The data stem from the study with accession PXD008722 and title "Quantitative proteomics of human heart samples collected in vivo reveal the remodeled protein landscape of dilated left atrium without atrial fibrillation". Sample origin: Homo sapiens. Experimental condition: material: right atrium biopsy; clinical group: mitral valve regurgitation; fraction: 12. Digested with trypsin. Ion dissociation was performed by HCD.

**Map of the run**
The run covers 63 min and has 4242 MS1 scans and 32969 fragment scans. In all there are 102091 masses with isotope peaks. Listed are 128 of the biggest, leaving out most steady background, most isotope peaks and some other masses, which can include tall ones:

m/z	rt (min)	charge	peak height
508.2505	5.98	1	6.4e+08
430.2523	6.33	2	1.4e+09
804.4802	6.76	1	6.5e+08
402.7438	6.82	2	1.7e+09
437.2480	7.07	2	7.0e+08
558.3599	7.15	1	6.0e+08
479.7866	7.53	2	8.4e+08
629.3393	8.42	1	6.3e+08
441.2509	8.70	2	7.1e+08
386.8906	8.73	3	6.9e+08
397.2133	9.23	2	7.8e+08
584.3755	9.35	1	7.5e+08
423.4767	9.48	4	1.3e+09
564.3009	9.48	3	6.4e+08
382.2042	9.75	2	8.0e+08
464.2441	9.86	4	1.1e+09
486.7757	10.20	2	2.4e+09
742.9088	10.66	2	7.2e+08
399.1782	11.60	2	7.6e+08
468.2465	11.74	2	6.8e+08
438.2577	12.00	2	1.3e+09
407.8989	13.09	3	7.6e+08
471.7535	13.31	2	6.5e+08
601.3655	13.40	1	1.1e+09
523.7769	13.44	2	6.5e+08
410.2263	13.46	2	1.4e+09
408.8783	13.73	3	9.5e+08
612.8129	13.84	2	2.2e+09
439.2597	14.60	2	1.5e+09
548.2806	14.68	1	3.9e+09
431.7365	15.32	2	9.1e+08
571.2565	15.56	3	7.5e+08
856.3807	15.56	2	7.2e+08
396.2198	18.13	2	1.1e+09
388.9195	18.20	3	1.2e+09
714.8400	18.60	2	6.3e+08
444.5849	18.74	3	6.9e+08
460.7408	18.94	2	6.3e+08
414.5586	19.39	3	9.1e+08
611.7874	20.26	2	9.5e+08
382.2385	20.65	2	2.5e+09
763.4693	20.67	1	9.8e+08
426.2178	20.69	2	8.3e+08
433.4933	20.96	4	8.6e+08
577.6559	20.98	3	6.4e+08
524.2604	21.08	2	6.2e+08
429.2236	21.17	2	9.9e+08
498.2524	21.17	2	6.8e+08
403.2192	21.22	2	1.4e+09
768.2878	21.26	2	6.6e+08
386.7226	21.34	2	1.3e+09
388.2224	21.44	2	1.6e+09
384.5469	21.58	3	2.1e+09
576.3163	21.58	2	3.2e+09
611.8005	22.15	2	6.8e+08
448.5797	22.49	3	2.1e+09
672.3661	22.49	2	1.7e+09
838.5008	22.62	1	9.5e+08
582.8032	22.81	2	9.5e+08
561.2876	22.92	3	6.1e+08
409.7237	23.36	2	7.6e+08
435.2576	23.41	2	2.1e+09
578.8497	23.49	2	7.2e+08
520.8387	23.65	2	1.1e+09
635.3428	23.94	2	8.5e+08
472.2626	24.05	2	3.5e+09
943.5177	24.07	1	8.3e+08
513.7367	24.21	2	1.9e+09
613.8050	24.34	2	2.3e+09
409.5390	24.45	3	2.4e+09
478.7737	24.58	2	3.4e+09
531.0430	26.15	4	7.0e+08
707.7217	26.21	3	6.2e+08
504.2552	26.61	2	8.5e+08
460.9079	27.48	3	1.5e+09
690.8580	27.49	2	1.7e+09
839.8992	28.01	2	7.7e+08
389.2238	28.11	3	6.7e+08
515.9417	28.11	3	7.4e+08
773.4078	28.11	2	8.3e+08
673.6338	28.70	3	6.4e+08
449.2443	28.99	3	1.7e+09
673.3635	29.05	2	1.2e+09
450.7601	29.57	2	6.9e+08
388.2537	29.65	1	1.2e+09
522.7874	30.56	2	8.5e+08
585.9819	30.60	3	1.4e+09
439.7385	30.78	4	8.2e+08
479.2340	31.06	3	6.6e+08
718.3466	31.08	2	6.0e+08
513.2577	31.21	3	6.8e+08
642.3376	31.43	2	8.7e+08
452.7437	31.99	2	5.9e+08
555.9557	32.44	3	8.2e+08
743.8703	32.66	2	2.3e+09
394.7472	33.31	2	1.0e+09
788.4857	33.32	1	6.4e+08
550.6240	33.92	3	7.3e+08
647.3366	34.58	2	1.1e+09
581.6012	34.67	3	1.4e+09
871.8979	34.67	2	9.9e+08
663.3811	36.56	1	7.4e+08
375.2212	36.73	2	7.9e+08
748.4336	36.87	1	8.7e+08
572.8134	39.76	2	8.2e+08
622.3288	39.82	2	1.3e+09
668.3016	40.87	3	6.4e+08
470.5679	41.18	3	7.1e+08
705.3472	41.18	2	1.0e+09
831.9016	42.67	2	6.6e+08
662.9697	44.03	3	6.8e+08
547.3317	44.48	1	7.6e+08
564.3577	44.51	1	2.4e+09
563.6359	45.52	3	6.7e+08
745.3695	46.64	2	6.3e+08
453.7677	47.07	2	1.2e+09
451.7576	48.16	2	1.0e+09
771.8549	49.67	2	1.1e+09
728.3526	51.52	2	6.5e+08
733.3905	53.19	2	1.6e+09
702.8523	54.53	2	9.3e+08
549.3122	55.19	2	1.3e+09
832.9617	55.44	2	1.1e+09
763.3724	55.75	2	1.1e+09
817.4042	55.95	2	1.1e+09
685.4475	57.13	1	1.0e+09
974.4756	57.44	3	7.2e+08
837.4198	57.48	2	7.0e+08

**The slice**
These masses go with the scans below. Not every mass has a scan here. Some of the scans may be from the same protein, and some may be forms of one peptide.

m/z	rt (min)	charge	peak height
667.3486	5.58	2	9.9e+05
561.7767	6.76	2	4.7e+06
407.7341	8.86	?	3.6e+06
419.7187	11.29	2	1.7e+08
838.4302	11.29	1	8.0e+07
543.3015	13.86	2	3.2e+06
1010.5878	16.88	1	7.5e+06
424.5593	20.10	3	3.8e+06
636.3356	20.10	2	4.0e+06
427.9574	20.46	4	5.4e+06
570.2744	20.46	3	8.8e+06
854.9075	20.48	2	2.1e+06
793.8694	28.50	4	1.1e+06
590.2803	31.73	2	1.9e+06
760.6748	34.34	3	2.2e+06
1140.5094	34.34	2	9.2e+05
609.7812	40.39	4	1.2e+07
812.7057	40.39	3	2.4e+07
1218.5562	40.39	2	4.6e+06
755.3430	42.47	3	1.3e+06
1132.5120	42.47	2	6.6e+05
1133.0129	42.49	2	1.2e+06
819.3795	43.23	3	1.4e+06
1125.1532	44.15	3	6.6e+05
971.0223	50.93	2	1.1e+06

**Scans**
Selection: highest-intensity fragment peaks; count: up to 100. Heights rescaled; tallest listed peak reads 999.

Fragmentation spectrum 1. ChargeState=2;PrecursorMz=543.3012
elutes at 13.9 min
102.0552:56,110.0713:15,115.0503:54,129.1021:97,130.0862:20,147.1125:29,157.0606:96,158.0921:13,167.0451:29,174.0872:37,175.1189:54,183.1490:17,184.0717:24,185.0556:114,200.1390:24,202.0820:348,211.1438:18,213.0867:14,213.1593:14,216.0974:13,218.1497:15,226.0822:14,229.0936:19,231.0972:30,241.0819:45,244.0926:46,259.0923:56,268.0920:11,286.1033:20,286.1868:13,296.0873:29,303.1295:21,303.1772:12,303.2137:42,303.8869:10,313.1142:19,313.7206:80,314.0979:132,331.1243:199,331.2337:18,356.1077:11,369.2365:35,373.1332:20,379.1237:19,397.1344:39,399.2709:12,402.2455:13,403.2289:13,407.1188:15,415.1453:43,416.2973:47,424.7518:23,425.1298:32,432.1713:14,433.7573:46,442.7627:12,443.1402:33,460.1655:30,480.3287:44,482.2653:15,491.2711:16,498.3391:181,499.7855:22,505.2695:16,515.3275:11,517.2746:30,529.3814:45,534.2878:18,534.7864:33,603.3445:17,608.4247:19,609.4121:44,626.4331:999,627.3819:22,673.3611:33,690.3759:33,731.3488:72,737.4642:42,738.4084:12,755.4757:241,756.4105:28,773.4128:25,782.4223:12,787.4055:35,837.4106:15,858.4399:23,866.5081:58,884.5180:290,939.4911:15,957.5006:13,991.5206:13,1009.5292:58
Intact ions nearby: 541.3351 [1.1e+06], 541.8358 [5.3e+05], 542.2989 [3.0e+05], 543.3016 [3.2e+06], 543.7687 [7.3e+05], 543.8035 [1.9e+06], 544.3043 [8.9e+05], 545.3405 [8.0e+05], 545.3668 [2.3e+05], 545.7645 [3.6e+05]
Assignments: y1 (147.1125), y2 (303.2137), y3 (416.2973), y4 (529.3814), y5 (626.4331), y5++ (313.7206), y6 (755.4757), y7 (884.5180), y7++ (442.7627), y8++ (499.7855), b2 (202.0820), b3 (331.1243), b4 (460.1655), b8 (939.4911), y1-H2O (129.1021), y1-NH3 (130.0862), y2-NH3 (286.1868), y3-NH3 (399.2709), y5-NH3 (609.4121), y6-H2O (737.4642), y6-H2O++ (369.2365), y7-H2O (866.5081), y7-H2O++ (433.7573), y8-NH3++ (491.2711), b2-H2O (184.0717), b2-NH3 (185.0556), b3-H2O (313.1142), b3-NH3 (314.0979), b4-NH3 (443.1402), a2 (174.0872), a3 (303.1295), a4 (432.1713), p-NH3++ (534.7864), internal-PL-CO (183.1490), internal-PL (211.1438), internal-NE-CO (216.0974), internal-NE-H2O (226.0822), internal-EE-CO (231.0972), internal-EE-H2O (241.0819), internal-NE (244.0926), internal-EE (259.0923), internal-NEE (373.1332), internal-PLLR (480.3287), immonium E (102.0552)
Sequence: SNEEPLLRK (confidence 99%)

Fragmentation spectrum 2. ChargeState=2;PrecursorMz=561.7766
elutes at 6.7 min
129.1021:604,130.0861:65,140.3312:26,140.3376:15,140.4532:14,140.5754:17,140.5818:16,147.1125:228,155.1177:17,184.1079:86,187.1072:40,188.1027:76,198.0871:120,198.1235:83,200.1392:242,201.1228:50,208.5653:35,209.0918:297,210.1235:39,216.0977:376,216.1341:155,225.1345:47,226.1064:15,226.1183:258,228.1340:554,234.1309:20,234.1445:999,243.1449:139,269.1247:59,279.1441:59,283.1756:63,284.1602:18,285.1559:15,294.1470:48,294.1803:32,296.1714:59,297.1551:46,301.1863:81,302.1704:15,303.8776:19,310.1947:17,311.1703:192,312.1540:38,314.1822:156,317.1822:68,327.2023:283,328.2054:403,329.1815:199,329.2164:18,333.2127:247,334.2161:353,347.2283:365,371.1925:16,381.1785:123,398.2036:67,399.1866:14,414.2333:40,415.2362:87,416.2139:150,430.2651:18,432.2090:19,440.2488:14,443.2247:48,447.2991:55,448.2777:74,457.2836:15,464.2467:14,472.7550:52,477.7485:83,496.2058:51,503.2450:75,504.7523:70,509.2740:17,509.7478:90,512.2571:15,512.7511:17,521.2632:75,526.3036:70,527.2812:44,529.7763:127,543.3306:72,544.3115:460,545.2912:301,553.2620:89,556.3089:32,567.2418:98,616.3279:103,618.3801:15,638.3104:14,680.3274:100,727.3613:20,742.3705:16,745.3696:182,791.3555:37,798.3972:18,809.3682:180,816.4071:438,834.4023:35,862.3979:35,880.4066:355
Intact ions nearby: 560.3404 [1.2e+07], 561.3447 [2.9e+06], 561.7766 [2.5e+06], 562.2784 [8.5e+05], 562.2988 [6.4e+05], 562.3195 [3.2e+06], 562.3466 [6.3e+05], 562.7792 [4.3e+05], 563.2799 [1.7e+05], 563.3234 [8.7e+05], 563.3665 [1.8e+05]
Assignments: y1 (147.1125), y2 (294.1470), y3 (381.1785), y4 (496.2058), y5 (567.2418), y6 (680.3274), y7 (809.3682), y8 (880.4066), y9++ (504.7523), b2 (243.1449), b3 (314.1822), b4 (443.2247), b5 (556.3089), b7 (742.3705), y1-H2O (129.1021), y1-NH3 (130.0861), y3-CH4SO (317.1822), y4-CH4SO (432.2090), y5-CH4SO (503.2450), y6-CH4SO (616.3279), y7-CH4SO (745.3696), y7-H2O (791.3555), y8-CH4SO (816.4071), y8-H2O (862.3979), y9-CH4SO++ (472.7550), b2-H2O (225.1345), b2-NH3 (226.1183), b3-H2O (296.1714), b3-NH3 (297.1551), p-CH4SO++ (529.7763), p-NH3++ (553.2620)
Sequence: NKAELADSM(ox)K (confidence 99%)

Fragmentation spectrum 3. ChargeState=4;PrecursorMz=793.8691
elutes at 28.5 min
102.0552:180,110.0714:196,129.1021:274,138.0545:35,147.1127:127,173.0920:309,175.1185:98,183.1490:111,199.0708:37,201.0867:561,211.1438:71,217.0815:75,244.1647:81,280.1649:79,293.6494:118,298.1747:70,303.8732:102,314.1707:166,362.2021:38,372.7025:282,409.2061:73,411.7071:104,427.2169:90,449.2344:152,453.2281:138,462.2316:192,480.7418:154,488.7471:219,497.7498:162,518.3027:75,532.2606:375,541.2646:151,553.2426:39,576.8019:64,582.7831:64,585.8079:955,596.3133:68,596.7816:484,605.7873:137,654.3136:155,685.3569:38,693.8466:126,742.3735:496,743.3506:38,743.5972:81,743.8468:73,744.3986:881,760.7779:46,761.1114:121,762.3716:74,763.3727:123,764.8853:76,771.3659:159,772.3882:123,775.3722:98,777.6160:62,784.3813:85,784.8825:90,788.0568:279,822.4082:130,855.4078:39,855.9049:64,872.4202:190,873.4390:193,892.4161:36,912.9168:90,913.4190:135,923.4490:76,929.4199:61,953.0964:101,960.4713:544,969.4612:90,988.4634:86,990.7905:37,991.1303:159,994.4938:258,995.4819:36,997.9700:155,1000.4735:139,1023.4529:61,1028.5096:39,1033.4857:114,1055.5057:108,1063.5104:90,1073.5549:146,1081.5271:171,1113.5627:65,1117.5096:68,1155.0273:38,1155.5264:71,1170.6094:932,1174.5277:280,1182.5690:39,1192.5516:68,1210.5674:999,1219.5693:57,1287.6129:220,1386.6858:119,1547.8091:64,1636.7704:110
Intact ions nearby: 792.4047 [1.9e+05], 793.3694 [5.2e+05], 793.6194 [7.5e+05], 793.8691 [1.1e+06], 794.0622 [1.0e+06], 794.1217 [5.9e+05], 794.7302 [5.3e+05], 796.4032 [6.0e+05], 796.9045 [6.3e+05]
Assignments: y1 (147.1127), y4 (362.2021), y5 (449.2344), y6++ (293.6494), y7 (685.3569), y8 (772.3882), y10 (988.4634), y11 (1117.5096), y12 (1174.5277), y13 (1287.6129), y14 (1386.6858), y14++ (693.8466), y15++ (762.3716), y17++ (855.4078), y18++ (912.9168), y19++ (969.4612), y20++ (997.9700), y21++ (1033.4857), y23++ (1155.0273), y27+++ (929.4199), y28+++ (953.0964), y29+++ (990.7905), y29++++ (743.3506), b2 (201.0867), b3 (314.1707), b10++ (553.2426), y1-H2O (129.1021), y24-NH3++ (1210.5674), a2 (173.0920), immonium E (102.0552), immonium H (110.0714), y29++++ M+1 (743.5972), y29++++ M+2 (743.8468), y17++ M+1 (855.9049), y18++ M+1 (913.4190), y29+++ M+1 (991.1303), y23++ M+1 (1155.5264)
Sequence: AELADSM(ox)KNEAGIDEGHVIGESESVHSGASK selected as M+2 (confidence 90%); AELADSM(ox)KN(deam)EAGIDEGHVIGESESVHSGASK selected as M+1 (confidence 10%)
The extra dalton could be deamidation or an isotope peak.

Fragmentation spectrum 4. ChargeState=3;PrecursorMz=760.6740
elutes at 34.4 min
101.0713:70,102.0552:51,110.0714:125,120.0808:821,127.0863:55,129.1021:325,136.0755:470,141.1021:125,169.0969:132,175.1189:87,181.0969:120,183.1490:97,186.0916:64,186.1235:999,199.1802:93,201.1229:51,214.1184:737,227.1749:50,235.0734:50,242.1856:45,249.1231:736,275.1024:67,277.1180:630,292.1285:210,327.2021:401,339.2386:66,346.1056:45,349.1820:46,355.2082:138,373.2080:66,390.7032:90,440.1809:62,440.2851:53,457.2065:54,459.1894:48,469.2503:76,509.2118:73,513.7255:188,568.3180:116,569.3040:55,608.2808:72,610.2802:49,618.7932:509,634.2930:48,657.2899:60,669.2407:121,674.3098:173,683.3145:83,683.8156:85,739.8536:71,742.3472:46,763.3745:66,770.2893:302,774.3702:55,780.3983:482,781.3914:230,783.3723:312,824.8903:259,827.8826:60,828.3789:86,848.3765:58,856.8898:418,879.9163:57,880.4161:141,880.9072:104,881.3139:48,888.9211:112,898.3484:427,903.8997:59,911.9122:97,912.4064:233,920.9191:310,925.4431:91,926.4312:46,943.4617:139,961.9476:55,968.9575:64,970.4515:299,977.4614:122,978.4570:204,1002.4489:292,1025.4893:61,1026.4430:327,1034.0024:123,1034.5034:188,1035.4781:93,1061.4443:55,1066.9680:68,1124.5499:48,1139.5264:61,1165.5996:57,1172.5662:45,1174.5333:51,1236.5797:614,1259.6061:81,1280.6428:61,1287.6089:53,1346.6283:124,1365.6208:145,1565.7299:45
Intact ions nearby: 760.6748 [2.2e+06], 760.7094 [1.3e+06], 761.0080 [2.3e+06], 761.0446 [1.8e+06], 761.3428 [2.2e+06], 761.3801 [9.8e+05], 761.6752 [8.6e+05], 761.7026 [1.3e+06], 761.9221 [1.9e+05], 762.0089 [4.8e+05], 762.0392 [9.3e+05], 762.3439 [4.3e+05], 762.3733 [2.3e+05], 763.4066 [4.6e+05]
Assignments: y1 (175.1189), y3 (349.1820), y4 (509.2118), y5 (669.2407), y6 (770.2893), y7 (898.3484), y8 (1026.4430), y8++ (513.7255), y9 (1139.5264), y10 (1236.5797), y10++ (618.7932), y11 (1365.6208), y11++ (683.3145), y12++ (739.8536), y13 (1565.7299), y13++ (783.3723), y14++ (856.8898), y15++ (920.9191), y16++ (1002.4489), y17++ (1066.9680), b2 (277.1180), b3 (440.1809), y7-NH3 (881.3139), y10-NH3++ (610.2802), y11-H2O++ (674.3098), y13-H2O++ (774.3702), y14-CH4SO++ (824.8903), y14-NH3++ (848.3765), y15-CH4SO++ (888.9211), y15-H2O++ (911.9122), y15-NH3++ (912.4064), y16-CH4SO++ (970.4515), a2 (249.1231), internal-SL (201.1229), internal-M(ox)S (235.0734), internal-IK (242.1856), internal-YQ (292.1285), internal-PIK (339.2386), immonium Q (101.0713), immonium E (102.0552), immonium F (120.0808), immonium Y (136.0755), y11++ M+1 (683.8156)
Sequence: FEYQM(ox)SLEPIKQTC(cam)C(cam)SSR (confidence 99%)

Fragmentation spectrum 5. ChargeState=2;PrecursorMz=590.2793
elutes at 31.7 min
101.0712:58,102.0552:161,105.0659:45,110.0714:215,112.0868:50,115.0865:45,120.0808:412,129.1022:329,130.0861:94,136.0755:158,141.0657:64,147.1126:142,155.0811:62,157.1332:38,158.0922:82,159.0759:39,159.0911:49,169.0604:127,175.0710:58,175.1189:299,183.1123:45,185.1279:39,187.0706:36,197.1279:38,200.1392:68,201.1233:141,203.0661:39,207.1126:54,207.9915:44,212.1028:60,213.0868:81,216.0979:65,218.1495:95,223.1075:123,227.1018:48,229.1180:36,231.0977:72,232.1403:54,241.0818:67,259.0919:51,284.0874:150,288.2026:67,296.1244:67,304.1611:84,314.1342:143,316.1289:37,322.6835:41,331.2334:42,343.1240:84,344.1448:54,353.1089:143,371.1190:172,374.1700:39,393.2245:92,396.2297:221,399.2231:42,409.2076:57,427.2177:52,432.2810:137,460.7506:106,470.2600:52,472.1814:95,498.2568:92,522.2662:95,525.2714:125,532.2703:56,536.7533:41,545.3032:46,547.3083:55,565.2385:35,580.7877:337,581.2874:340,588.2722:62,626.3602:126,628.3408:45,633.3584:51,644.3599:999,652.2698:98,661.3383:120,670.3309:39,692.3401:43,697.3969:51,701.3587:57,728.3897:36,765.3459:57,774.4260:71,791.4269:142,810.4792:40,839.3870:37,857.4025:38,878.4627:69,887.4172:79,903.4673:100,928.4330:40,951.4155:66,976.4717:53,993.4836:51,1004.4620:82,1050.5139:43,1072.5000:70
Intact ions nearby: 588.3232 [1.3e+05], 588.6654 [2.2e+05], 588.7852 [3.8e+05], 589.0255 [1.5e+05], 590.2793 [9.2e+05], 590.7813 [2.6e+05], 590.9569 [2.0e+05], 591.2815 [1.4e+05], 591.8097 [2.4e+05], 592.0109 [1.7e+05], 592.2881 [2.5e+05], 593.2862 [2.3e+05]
Assignments: y1 (147.1126), y2 (218.1495), y3 (331.2334), y4 (432.2810), y5 (547.3083), y6 (644.3599), y6++ (322.6835), y7 (791.4269), y8 (878.4627), y9 (993.4836), y10 (1050.5139), b2 (187.0706), y1-H2O (129.1022), y1-NH3 (130.0861), y2-H2O (200.1392), y2-NH3 (201.1233), b2-H2O (169.0604), b3-H2O (284.0874), b4-H2O (371.1190), a1 (102.0552), a2 (159.0759), internal-PDT-H2O (296.1244), internal-PDT (314.1342), internal-PDTL (427.2177), internal-PDTLA (498.2568), immonium F (120.0808)
Sequence: EGDSFPDTLAK (confidence 99%)

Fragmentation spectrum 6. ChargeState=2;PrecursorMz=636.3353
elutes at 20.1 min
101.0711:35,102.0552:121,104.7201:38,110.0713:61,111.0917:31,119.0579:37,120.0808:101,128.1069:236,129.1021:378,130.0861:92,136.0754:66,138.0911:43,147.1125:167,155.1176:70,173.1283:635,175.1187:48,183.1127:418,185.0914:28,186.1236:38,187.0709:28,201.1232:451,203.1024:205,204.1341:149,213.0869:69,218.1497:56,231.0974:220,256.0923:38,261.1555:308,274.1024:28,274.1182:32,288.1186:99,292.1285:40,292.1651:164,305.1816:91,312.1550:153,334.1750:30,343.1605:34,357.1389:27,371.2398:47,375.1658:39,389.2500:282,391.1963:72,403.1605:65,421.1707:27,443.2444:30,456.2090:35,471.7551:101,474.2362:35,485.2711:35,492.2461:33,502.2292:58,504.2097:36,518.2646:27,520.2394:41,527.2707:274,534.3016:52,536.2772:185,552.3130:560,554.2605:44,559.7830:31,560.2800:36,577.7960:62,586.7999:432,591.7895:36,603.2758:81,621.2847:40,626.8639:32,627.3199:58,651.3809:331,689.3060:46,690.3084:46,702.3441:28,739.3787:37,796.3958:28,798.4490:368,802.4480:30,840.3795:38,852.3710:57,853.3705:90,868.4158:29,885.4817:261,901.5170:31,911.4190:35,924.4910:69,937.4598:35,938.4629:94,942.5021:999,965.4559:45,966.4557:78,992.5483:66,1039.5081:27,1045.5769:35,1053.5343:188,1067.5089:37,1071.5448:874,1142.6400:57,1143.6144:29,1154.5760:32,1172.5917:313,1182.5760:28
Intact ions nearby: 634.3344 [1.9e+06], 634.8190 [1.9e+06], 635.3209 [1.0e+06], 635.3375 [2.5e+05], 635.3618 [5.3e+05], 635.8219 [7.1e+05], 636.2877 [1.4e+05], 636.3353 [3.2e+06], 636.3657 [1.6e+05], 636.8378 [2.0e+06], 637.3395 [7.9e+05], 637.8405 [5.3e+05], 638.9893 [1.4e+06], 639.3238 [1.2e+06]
Assignments: y1 (147.1125), y2 (204.1341), y3 (261.1555), y4 (389.2500), y5 (552.3130), y6 (651.3809), y7 (798.4490), y8 (885.4817), y8++ (443.2444), y9 (942.5021), y9++ (471.7551), y10 (1071.5448), y10++ (536.2772), y11 (1172.5917), y11++ (586.7999), b2 (201.1232), b6 (621.2847), y1-H2O (129.1021), y1-NH3 (130.0861), y2-H2O (186.1236), y4-H2O (371.2398), y9-H2O (924.4910), y10-H2O (1053.5343), y10-H2O++ (527.2707), y11-H2O (1154.5760), y11-H2O++ (577.7960), b2-H2O (183.1127), b3-H2O (312.1550), b5-H2O (456.2090), b6-H2O (603.2758), b7-H2O (702.3441), a2 (173.1283), internal-EG (187.0709), internal-TE-CO (203.1024), internal-TE-H2O (213.0869), internal-TE (231.0974), internal-EGS-H2O (256.0923), internal-EGS (274.1024), internal-GSF-H2O (274.1182), internal-TEG (288.1186), internal-GSF (292.1285), internal-YK (292.1651), internal-SFV (334.1750), internal-GSFV (391.1963), internal-EGSF (421.1707), immonium E (102.0552), immonium F (120.0808), immonium Y (136.0754)
Sequence: VTEGSFVYKGGK (confidence 99%)

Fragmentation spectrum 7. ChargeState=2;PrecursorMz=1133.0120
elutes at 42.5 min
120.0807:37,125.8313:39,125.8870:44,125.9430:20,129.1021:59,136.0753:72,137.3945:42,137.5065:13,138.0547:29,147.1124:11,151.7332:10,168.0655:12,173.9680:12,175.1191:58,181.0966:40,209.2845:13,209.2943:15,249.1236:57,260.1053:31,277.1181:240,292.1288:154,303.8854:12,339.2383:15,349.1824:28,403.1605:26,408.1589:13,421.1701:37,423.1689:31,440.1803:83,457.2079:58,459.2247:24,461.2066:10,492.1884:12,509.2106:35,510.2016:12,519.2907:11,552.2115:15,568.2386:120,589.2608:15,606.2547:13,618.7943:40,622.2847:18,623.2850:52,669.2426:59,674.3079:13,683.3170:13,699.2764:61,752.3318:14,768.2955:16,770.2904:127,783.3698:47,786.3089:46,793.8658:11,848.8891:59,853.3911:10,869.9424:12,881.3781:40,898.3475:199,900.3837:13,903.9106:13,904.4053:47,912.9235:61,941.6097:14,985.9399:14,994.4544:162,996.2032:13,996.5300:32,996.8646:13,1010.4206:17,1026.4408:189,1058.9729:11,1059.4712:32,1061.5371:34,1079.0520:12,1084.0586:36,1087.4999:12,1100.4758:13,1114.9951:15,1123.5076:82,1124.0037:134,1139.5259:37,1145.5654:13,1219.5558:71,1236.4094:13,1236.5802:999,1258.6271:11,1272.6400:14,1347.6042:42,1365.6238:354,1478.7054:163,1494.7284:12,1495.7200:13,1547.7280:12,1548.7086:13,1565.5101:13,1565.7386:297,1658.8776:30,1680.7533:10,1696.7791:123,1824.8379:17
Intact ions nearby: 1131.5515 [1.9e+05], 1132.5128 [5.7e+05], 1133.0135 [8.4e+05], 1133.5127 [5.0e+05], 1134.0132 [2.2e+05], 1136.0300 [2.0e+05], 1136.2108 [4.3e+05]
Assignments: y1 (175.1191), y3 (349.1824), y4 (509.2106), y5 (669.2426), y6 (770.2904), y7 (898.3475), y8 (1026.4408), y9 (1139.5259), y10 (1236.5802), y10++ (618.7943), y11 (1365.6238), y11++ (683.3170), y12 (1478.7054), y13 (1565.7386), y13++ (783.3698), y14 (1696.7791), y14++ (848.8891), y15 (1824.8379), y15++ (912.9235), y16++ (994.4544), y17++ (1058.9729), b2 (277.1181), b3 (440.1803), b4 (568.2386), b5 (699.2764), b6 (786.3089), b12 (1494.7284), y4-NH3 (492.1884), y10-NH3 (1219.5558), y11-H2O (1347.6042), y11-H2O++ (674.3079), y13-H2O (1547.7280), y13-NH3 (1548.7086), y15-H2O++ (903.9106), y15-NH3++ (904.4053), y16-NH3++ (985.9399), b6-H2O (768.2955), b7-H2O (881.3781), b8-H2O (1010.4206), a2 (249.1236), p-H2O++ (1123.5076), p-NH3++ (1124.0037), internal-QM (260.1053), internal-YQ (292.1288), internal-PIK (339.2383), internal-EYQ-H2O (403.1605), internal-EYQ (421.1701), internal-YQM (423.1689), internal-MSLE (461.2066), internal-YQMS (510.2016), internal-EYQM (552.2115), immonium F (120.0807), immonium Y (136.0753), y17++ M+1 (1059.4712), b12 M+1 (1495.7200)
Sequence: FEYQMSLEPIKQTC(cam)C(cam)SSR selected as M+1 (confidence 99%)

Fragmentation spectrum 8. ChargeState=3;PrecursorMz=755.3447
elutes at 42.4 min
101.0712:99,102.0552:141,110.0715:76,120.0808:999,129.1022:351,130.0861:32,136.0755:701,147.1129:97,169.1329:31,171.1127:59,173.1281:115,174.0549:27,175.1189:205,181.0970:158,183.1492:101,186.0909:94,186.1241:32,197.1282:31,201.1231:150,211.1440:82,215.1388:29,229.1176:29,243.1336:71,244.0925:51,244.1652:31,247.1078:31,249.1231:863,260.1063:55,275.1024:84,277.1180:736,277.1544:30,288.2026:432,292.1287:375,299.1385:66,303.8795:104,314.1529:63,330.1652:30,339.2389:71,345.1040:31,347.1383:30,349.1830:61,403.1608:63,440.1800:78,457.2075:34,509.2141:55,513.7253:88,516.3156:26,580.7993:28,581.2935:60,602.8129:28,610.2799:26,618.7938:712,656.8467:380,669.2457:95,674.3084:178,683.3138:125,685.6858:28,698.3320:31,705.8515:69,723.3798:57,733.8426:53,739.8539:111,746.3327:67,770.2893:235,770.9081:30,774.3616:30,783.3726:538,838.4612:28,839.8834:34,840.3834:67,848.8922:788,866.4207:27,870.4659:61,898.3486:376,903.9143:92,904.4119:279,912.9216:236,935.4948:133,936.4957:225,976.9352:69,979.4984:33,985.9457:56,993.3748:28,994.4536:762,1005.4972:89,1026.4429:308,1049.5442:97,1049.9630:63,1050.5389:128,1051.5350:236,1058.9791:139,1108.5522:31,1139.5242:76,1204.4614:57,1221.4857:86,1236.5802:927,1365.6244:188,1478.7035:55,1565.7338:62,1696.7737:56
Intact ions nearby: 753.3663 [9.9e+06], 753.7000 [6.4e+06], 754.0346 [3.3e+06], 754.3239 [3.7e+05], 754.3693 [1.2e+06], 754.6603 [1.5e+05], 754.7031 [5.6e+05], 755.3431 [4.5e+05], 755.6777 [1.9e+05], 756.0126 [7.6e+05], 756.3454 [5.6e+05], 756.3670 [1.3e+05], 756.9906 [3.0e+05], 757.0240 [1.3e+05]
Against scan 4, the neutral mass is about 15.99 Da lighter. The peaks in common include that scan's y9, y10, y10++, y11, y11++, y12++, y13 and y13++. Moved by the same mass, divided by the ion's charge: scan 4's y14++ to 848.8922, y15++ to 912.9216, y16++ to 994.4536, y17++ to 1058.9791.
Assignments: y1 (175.1189), y3 (349.1830), y4 (509.2141), y5 (669.2457), y6 (770.2893), y7 (898.3486), y8 (1026.4429), y8++ (513.7253), y9 (1139.5242), y10 (1236.5802), y10++ (618.7938), y11 (1365.6244), y11++ (683.3138), y12 (1478.7035), y12++ (739.8539), y13 (1565.7338), y13++ (783.3726), y14 (1696.7737), y14++ (848.8922), y15++ (912.9216), y16++ (994.4536), y17++ (1058.9791), b2 (277.1180), b3 (440.1800), y10-NH3++ (610.2799), y11-H2O++ (674.3084), y13-H2O++ (774.3616), y14-H2O++ (839.8834), y14-NH3++ (840.3834), y15-H2O++ (903.9143), y15-NH3++ (904.4119), y16-NH3++ (985.9457), y17-H2O++ (1049.9630), a2 (249.1231), internal-SL-CO (173.1281), internal-PI-CO (183.1492), internal-SL (201.1231), internal-PI (211.1440), internal-LE-CO (215.1388), internal-LE (243.1336), internal-QM (260.1063), internal-YQ (292.1287), internal-SLE (330.1652), internal-PIK (339.2389), internal-QMS (347.1383), immonium Q (101.0712), immonium E (102.0552), immonium F (120.0808), immonium Y (136.0755)
Sequence: FEYQMSLEPIKQTC(cam)C(cam)SSR (confidence 99%)

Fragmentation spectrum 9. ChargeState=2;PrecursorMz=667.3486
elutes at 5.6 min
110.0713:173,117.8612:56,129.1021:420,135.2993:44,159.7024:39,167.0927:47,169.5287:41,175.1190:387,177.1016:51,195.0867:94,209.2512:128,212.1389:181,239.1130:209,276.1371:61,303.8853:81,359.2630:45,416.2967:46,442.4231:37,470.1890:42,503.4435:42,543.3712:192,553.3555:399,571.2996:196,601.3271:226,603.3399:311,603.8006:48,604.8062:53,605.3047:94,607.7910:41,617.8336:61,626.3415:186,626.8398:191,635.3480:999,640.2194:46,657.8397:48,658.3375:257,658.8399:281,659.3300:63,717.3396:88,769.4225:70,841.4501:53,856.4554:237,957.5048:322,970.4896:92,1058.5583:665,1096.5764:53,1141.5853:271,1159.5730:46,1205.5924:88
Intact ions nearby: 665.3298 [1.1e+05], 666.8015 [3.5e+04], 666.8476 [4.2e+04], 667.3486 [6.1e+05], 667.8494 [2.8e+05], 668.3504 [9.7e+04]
Assignments: y1 (175.1190), y3 (416.2967), y4 (553.3555), y6 (769.4225), y7 (856.4554), y8 (957.5048), y9 (1058.5583), y10 (1205.5924), b2 (276.1371), b10 (1159.5730), y10-CH4SO (1141.5853), b2-CH4SO (212.1389), b7-CH4SO (717.3396), p-CH4SO++ (635.3480), p-H2O++ (658.3375), p-NH3++ (658.8399), immonium H (110.0713)
Sequence: KM(ox)TTSTDHLKR (confidence 99%)

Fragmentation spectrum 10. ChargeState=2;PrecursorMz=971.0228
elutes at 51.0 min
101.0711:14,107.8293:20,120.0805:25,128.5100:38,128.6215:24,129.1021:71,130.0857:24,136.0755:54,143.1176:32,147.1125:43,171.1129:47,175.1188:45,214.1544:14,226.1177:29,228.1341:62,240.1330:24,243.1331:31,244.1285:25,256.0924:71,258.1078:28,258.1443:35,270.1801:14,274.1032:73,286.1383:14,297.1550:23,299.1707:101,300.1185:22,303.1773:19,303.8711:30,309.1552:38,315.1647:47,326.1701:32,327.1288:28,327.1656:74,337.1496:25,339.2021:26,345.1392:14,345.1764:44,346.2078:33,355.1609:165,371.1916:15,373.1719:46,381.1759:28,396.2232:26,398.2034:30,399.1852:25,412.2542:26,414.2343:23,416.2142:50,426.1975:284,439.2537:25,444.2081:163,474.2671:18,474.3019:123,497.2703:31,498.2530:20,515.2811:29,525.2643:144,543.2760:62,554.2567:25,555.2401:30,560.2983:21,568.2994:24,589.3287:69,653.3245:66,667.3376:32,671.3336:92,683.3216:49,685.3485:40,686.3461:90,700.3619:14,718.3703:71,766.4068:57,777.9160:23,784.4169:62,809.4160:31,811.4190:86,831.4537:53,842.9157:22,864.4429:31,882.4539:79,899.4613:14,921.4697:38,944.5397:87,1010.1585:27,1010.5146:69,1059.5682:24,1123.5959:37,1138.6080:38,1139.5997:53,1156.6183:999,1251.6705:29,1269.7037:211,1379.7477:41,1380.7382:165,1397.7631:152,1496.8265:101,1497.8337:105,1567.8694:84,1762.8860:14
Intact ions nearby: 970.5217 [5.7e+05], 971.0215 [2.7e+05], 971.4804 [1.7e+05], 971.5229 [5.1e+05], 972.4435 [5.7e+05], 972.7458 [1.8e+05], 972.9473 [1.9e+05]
Assignments: y1 (147.1125), y3 (346.2078), y4 (474.3019), y5 (589.3287), y6 (718.3703), y7 (831.4537), y8 (944.5397), y9 (1059.5682), y10 (1156.6183), y11 (1269.7037), y12 (1397.7631), y13 (1496.8265), y14 (1567.8694), b3 (274.1032), b4 (373.1719), b5 (444.2081), b6 (543.2760), b7 (671.3336), b8 (784.4169), y1-H2O (129.1021), y1-NH3 (130.0857), y2-NH3 (258.1443), y6-H2O (700.3619), y10-H2O (1138.6080), y10-NH3 (1139.5997), y12-H2O (1379.7477), y12-NH3 (1380.7382), b3-H2O (256.0924), b4-H2O (355.1609), b5-H2O (426.1975), b6-H2O (525.2643), b7-H2O (653.3245), b8-H2O (766.4068), b9-NH3 (864.4429), a4 (345.1764), a5 (416.2142), a6 (515.2811), internal-VA-CO (143.1176), internal-VA (171.1129), internal-VQ (228.1341), internal-LE (243.1331), internal-DK (244.1285), internal-VAV (270.1801), internal-AVQ (299.1707), internal-DKA (315.1647), internal-IPD (326.1701), internal-QIP (339.2021), internal-AVQI (412.2542), internal-IPDL (439.2537), internal-PDLLE (568.2994), internal-PDLLED (683.3216), immonium Q (101.0711), y13 M+1 (1497.8337)
Sequence: EGSVAVQIPDLLEDKAQK selected as M+1 (confidence 99%)

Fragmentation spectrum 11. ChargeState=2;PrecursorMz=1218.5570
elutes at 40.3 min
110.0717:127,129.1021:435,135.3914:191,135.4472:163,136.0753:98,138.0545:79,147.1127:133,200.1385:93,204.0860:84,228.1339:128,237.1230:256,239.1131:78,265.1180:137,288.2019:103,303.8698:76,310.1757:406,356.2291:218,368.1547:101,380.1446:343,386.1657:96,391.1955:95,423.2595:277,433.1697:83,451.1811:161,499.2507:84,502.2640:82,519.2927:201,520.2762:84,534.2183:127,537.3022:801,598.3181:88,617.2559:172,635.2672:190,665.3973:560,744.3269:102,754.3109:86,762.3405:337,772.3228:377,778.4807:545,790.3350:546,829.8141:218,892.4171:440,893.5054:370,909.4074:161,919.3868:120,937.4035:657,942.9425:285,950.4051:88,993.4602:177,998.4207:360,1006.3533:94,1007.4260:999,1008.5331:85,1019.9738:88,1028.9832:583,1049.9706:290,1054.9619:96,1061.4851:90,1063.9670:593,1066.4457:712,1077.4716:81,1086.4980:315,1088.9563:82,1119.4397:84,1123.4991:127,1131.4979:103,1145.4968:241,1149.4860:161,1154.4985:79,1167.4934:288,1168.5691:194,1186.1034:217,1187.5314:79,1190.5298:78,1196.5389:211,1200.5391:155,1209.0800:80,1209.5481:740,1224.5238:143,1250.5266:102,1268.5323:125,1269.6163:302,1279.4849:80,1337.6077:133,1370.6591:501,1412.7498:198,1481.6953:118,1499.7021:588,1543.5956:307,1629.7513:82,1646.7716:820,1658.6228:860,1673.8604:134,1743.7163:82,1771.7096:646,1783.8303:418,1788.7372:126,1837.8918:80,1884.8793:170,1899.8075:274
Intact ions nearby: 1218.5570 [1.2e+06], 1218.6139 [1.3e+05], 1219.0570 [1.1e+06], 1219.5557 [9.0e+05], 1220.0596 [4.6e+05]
Assignments: y1 (147.1127), y2 (310.1757), y3 (423.2595), y4 (537.3022), y5 (665.3973), y6 (778.4807), y7 (893.5054), y8 (1008.5331), y9 (1168.5691), y10 (1269.6163), y11 (1370.6591), y12 (1499.7021), y13 (1646.7716), y14 (1783.8303), y14++ (892.4171), y15 (1884.8793), y15++ (942.9425), y16++ (993.4602), y17++ (1028.9832), y18++ (1086.4980), b2 (265.1180), b3 (380.1446), b4 (451.1811), b7 (790.3350), b8 (937.4035), b9 (1066.4457), b10 (1167.4934), b11 (1268.5323), b13 (1543.5956), b14 (1658.6228), b14++ (829.8141), b15 (1771.7096), b16 (1899.8075), b16++ (950.4051), b17++ (1007.4260), b18++ (1063.9670), b19++ (1145.4968), y1-H2O (129.1021), y4-H2O (519.2927), y4-NH3 (520.2762), y12-H2O (1481.6953), y13-NH3 (1629.7513), y17-H2O++ (1019.9738), b4-H2O (433.1697), b5-H2O (534.2183), b6-H2O (635.2672), b7-H2O (772.3228), b8-H2O (919.3868), b10-H2O (1149.4860), b11-H2O (1250.5266), b17-H2O++ (998.4207), b18-H2O++ (1054.9619), a2 (237.1230), a7 (762.3405), a8 (909.4074), a15 (1743.7163), p-H2O++ (1209.5481), internal-NI-CO (200.1385), internal-NI (228.1339), internal-TH (239.1131), internal-IKN (356.2291), internal-NIY (391.1955), immonium H (110.0717), immonium Y (136.0753)
Sequence: TYDATTHFETTC(cam)DDIKNIYK (confidence 99%)

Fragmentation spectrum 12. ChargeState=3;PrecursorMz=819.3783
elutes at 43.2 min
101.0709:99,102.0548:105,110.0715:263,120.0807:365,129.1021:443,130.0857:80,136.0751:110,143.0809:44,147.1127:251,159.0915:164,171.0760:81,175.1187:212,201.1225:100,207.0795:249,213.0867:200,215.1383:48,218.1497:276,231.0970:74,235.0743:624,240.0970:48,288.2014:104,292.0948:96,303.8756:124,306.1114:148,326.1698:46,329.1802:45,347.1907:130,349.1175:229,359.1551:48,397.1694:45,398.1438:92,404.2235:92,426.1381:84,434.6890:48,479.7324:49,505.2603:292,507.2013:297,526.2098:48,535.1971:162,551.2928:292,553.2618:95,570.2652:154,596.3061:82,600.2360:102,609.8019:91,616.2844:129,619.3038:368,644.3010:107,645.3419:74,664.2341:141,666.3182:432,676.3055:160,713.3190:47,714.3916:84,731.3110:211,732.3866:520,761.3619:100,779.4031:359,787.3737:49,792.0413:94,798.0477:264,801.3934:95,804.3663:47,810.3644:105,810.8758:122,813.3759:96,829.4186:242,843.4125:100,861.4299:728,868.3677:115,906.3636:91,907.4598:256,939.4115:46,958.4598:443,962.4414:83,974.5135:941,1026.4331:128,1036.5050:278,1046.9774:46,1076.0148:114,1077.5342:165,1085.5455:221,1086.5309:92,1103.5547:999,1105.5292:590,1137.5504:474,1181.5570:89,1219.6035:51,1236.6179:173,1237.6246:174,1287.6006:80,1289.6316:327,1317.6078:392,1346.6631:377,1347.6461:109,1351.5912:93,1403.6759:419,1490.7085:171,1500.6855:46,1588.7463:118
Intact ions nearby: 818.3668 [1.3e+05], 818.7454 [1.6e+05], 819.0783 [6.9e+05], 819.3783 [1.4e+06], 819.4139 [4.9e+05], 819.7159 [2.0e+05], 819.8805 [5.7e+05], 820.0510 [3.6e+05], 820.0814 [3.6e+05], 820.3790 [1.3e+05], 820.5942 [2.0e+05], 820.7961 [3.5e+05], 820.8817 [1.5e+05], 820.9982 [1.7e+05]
Assignments: y1 (147.1127), y2 (218.1497), y5 (616.2844), y6 (731.3110), y7 (868.3677), y7++ (434.6890), y8 (939.4115), y9 (1026.4331), y10++ (570.2652), y12 (1351.5912), y12++ (676.3055), b6 (714.3916), b7 (829.4186), b8 (958.4598), b8++ (479.7324), b9 (1105.5292), b9++ (553.2618), b11 (1317.6078), b14 (1588.7463), y1-H2O (129.1021), y1-NH3 (130.0857), y2-NH3 (201.1225), y9-CH4SO (962.4414), y12-CH4SO (1287.6006), y12-CH4SO++ (644.3010), b13-NH3 (1500.6855), a9 (1077.5342), p-CH4SO+++ (798.0477), p-H2O+++ (813.3759), internal-PDL (326.1698), immonium E (102.0548), immonium H (110.0715), immonium F (120.0807)
Sequence: LRFPAEDEFPDLSAHN(deam)NHM(ox)AK (confidence 95%)

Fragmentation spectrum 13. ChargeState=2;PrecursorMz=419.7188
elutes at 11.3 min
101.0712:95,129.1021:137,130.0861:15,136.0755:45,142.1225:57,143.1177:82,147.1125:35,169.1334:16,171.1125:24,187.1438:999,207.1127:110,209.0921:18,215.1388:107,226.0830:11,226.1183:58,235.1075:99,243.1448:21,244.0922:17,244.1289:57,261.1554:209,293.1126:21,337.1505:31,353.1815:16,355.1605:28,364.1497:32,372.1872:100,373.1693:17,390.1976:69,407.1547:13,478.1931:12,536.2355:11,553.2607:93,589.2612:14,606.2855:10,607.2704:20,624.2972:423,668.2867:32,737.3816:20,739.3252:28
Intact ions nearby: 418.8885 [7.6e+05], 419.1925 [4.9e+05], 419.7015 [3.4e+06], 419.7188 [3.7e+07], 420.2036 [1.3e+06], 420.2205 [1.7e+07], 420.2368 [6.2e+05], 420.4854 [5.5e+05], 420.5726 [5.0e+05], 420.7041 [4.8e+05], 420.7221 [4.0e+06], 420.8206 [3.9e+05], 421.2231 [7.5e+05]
Assignments: y1 (147.1125), y2 (261.1554), y3 (390.1976), y4 (553.2607), y5 (624.2972), y6 (737.3816), b2 (215.1388), y1-H2O (129.1021), y1-NH3 (130.0861), y2-H2O (243.1448), y2-NH3 (244.1289), y3-H2O (372.1872), y3-NH3 (373.1693), y4-NH3 (536.2355), y5-H2O (606.2855), y5-NH3 (607.2704), a2 (187.1438), internal-AY-CO (207.1127), internal-EN-H2O (226.0830), internal-AY (235.1075), internal-EN (244.0922), internal-YE (293.1126), internal-AYE (364.1497), internal-YEN (407.1547), internal-AYEN (478.1931), immonium Y (136.0755)
Sequence: TIAYENK (confidence 99%)

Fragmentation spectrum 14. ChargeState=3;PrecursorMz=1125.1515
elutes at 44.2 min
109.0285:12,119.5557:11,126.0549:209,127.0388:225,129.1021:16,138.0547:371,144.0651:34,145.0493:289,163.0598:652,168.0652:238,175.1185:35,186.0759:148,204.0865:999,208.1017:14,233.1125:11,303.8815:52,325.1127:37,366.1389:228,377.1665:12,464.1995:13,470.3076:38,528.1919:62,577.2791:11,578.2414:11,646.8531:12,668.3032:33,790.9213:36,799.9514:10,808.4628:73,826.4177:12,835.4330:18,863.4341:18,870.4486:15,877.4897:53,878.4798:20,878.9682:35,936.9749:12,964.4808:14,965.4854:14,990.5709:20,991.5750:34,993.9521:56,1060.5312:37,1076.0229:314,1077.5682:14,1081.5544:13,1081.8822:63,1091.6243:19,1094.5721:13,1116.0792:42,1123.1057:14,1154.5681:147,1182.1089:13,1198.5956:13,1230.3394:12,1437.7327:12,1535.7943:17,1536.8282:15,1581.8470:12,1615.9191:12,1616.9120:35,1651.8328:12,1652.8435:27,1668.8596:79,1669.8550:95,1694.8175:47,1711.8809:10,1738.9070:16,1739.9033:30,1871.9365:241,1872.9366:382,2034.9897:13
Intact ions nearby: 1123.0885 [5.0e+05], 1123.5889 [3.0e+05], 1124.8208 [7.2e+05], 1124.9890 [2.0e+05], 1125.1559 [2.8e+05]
Assignments: y2 (233.1125), y4 (377.1665), y5 (464.1995), y6 (578.2414), b4 (470.3076), b7 (877.4897), b8 (990.5709), b9 (1091.6243), b11++ (646.8531), oxonium HexNAc fragment (138.0547), oxonium HexNAc fragment (144.0651), oxonium HexNAc-2H2O (168.0652), oxonium HexNAc-H2O (186.0759), oxonium HexNAc (204.0865), oxonium HexHexNAc (366.1389), oxonium Hex2HexNAc (528.1919), Y0 (1668.8596), Y1 (1871.9365), b8 M+1 (991.5750), Y0 M+1 (1669.8550), Y1 M+1 (1872.9366)
Sequence: TVIRPFYLTN(HexNAc2Hex8)SSGVD selected as M+2 (confidence 90%)

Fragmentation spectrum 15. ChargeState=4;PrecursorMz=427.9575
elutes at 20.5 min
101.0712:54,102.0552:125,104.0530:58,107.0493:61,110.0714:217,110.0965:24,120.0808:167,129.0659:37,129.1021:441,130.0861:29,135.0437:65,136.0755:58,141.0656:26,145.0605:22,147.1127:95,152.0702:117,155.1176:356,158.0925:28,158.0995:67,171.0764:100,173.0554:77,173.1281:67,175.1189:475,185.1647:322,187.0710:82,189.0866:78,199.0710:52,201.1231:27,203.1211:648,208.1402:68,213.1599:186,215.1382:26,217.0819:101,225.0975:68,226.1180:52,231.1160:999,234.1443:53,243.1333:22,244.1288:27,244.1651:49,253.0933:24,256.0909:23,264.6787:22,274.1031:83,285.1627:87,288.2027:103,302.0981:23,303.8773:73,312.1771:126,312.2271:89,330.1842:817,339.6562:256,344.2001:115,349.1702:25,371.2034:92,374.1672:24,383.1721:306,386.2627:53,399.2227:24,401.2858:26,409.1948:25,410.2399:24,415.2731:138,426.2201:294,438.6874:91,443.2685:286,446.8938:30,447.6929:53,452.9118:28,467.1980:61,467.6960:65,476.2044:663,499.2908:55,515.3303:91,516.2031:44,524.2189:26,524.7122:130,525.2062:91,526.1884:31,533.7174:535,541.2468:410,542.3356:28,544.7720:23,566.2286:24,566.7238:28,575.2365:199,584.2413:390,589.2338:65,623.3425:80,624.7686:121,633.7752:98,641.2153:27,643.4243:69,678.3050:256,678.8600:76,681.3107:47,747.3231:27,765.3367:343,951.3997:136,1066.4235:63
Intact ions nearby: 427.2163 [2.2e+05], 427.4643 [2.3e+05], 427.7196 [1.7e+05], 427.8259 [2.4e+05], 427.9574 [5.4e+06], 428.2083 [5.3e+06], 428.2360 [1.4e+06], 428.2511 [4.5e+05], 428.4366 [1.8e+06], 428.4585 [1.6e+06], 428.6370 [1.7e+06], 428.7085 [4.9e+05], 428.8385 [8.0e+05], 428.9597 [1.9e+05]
Assignments: y1 (175.1189), y2 (312.1771), y3 (426.2201), y4 (541.2468), y5 (678.3050), y5++ (339.6562), y6 (765.3367), y6++ (383.1721), y7++ (447.6929), y8 (951.3997), y8++ (476.2044), y9 (1066.4235), y9++ (533.7174), y10++ (584.2413), y11++ (633.7752), b2 (231.1160), b3 (330.1842), b4 (443.2685), b5 (542.3356), y1-NH3 (158.0925), y3-NH3 (409.1948), y4-NH3 (524.2189), y6-H2O (747.3231), y6-H2O++ (374.1672), y7-H2O++ (438.6874), y8-H2O++ (467.1980), y9-H2O++ (524.7122), y9-NH3++ (525.2062), y10-H2O++ (575.2365), y11-H2O++ (624.7686), y12-H2O++ (681.3107), a2 (203.1211), a4 (415.2731), internal-DG-CO (145.0605), internal-DG (173.0554), internal-VT-CO (173.1281), internal-VI-CO (185.1647), internal-GE (187.0710), internal-TD-CO (189.0866), internal-TD-H2O (199.0710), internal-VT (201.1231), internal-VI (213.1599), internal-TD (217.0819), internal-SH (225.0975), internal-HD (253.0933), internal-TDG-H2O (256.0909), internal-TDG (274.1031), internal-DGE (302.0981), internal-VIV (312.2271), internal-MVI (344.2001), immonium E (102.0552), immonium M (104.0530), immonium H (110.0714), y8-H2O++ M+1 (467.6960)
Sequence: VMVIVTDGESHDNHR (confidence 99%)

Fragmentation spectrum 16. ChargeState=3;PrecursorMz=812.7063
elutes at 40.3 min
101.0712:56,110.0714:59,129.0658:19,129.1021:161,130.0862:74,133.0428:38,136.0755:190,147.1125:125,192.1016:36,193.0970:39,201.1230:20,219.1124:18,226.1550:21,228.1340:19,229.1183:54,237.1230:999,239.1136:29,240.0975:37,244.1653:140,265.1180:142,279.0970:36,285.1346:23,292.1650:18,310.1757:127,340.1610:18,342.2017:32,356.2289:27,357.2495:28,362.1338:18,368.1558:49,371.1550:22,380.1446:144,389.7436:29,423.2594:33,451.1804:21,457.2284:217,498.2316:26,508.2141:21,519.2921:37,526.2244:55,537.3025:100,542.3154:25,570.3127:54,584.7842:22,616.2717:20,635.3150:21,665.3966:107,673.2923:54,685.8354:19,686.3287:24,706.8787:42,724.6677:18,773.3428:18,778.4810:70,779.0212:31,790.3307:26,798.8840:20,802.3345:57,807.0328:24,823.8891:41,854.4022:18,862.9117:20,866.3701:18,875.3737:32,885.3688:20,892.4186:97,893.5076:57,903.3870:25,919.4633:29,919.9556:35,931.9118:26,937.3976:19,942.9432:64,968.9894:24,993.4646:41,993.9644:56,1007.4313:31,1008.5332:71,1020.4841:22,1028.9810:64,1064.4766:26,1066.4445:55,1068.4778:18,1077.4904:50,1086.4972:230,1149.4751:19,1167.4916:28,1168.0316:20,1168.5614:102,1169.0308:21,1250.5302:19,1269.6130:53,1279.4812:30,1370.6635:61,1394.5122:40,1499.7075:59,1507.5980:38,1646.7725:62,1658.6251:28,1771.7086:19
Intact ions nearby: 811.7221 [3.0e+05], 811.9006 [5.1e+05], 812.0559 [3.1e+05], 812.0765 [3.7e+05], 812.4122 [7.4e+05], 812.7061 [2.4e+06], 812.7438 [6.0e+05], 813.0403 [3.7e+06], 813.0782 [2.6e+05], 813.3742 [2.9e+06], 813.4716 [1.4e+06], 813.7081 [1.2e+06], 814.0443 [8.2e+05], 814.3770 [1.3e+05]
Same neutral mass as scan 11, in a different charge state and at about the same time. Shared peaks include scan 11's y11, y12, y13, y14++, y15++, y16++, y17++ and y18++.
Assignments: y1 (147.1125), y2 (310.1757), y3 (423.2594), y4 (537.3025), y5 (665.3966), y6 (778.4810), y6++ (389.7436), y7 (893.5076), y8 (1008.5332), y9 (1168.5614), y9++ (584.7842), y10 (1269.6130), y10++ (635.3150), y11 (1370.6635), y11++ (685.8354), y12 (1499.7075), y13 (1646.7725), y13++ (823.8891), y14++ (892.4186), y15++ (942.9432), y16++ (993.4646), y17++ (1028.9810), y17+++ (686.3287), y18++ (1086.4972), y18+++ (724.6677), y19++ (1168.0316), y19+++ (779.0212), b2 (265.1180), b3 (380.1446), b4 (451.1804), b7 (790.3307), b8 (937.3976), b9 (1066.4445), b10 (1167.4916), b14 (1658.6251), b15 (1771.7086), b17++ (1007.4313), y1-H2O (129.1021), y1-NH3 (130.0862), y2-H2O (292.1650), y4-H2O (519.2921), y18-H2O++ (1077.4904), b3-H2O (362.1338), b10-H2O (1149.4751), b11-H2O (1250.5302), a2 (237.1230), p-NH3+++ (807.0328), internal-DI-CO (201.1230), internal-NI (228.1340), internal-DI (229.1183), internal-TH (239.1136), internal-YD (279.0970), internal-HF (285.1346), internal-TTH (340.1610), internal-IKN (356.2289), immonium H (110.0714), immonium C(cam) (133.0428), immonium Y (136.0755), y16++ M+1 (993.9644)
Sequence: TYDATTHFETTC(cam)DDIKNIYK (confidence 99%)

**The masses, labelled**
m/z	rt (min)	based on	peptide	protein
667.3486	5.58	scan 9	KM(ox)TTSTDHLKR	ITGA1
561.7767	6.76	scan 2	NKAELADSM(ox)K	MAP4
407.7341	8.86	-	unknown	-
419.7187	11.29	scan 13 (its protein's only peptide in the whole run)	TIAYENK	LGALS3BP (rests on one peptide)
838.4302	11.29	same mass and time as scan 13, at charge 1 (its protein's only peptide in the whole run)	TIAYENK	LGALS3BP (rests on one peptide)
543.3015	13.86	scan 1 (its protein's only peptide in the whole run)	SNEEPLLRK	RRM2B (rests on one peptide)
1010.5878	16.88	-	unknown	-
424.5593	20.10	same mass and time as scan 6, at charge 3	VTEGSFVYKGGK	GDI2
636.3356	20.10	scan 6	VTEGSFVYKGGK	GDI2
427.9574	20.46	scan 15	VMVIVTDGESHDNHR	ITGA1
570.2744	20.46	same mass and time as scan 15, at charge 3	VMVIVTDGESHDNHR	ITGA1
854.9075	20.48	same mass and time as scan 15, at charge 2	VMVIVTDGESHDNHR	ITGA1
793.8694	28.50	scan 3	AELADSM(ox)KNEAGIDEGHVIGESESVHSGASK selected as M+2	MAP4
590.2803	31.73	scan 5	EGDSFPDTLAK	MAP4
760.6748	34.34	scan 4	FEYQM(ox)SLEPIKQTC(cam)C(cam)SSR	ITGA1
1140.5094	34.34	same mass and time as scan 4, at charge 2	FEYQM(ox)SLEPIKQTC(cam)C(cam)SSR	ITGA1
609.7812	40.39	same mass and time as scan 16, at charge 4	TYDATTHFETTC(cam)DDIKNIYK	GDI2
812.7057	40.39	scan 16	TYDATTHFETTC(cam)DDIKNIYK	GDI2
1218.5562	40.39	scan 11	TYDATTHFETTC(cam)DDIKNIYK	GDI2
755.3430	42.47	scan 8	FEYQMSLEPIKQTC(cam)C(cam)SSR	ITGA1
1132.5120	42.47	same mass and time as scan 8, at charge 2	FEYQMSLEPIKQTC(cam)C(cam)SSR	ITGA1
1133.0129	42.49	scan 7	FEYQMSLEPIKQTC(cam)C(cam)SSR selected as M+1	ITGA1
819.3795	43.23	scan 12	LRFPAEDEFPDLSAHN(deam)NHM(ox)AK	CKB
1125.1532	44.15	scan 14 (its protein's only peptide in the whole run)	TVIRPFYLTN(HexNAc2Hex8)SSGVD selected as M+2	LGALS3BP (rests on one peptide)
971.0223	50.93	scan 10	EGSVAVQIPDLLEDKAQK selected as M+1	MAP4

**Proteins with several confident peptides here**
- Scans 2, 3, 5 and 10: 4 peptides of Isoform 4 of Microtubule-associated protein 4 (MAP4, P27816-4). These scans cover residues 60-70, 136-168 and 222-239 of its 872 residues.
- Scans 4, 7, 8, 9 and 15: 3 peptides of Integrin alpha-1 (ITGA1, P56199). These scans cover residues 275-289, 536-553 and 1046-1056 of its 1179 residues.
- Scans 6, 11 and 16: 2 peptides of Rab GDP dissociation inhibitor beta (GDI2, P50395). These scans cover residues 104-115 and 403-422 of its 445 residues.
- Scans 13 and 14: 2 peptides of Galectin-3-binding protein (LGALS3BP, Q08380). These scans cover residues 515-521 and 571-585 of its 585 residues.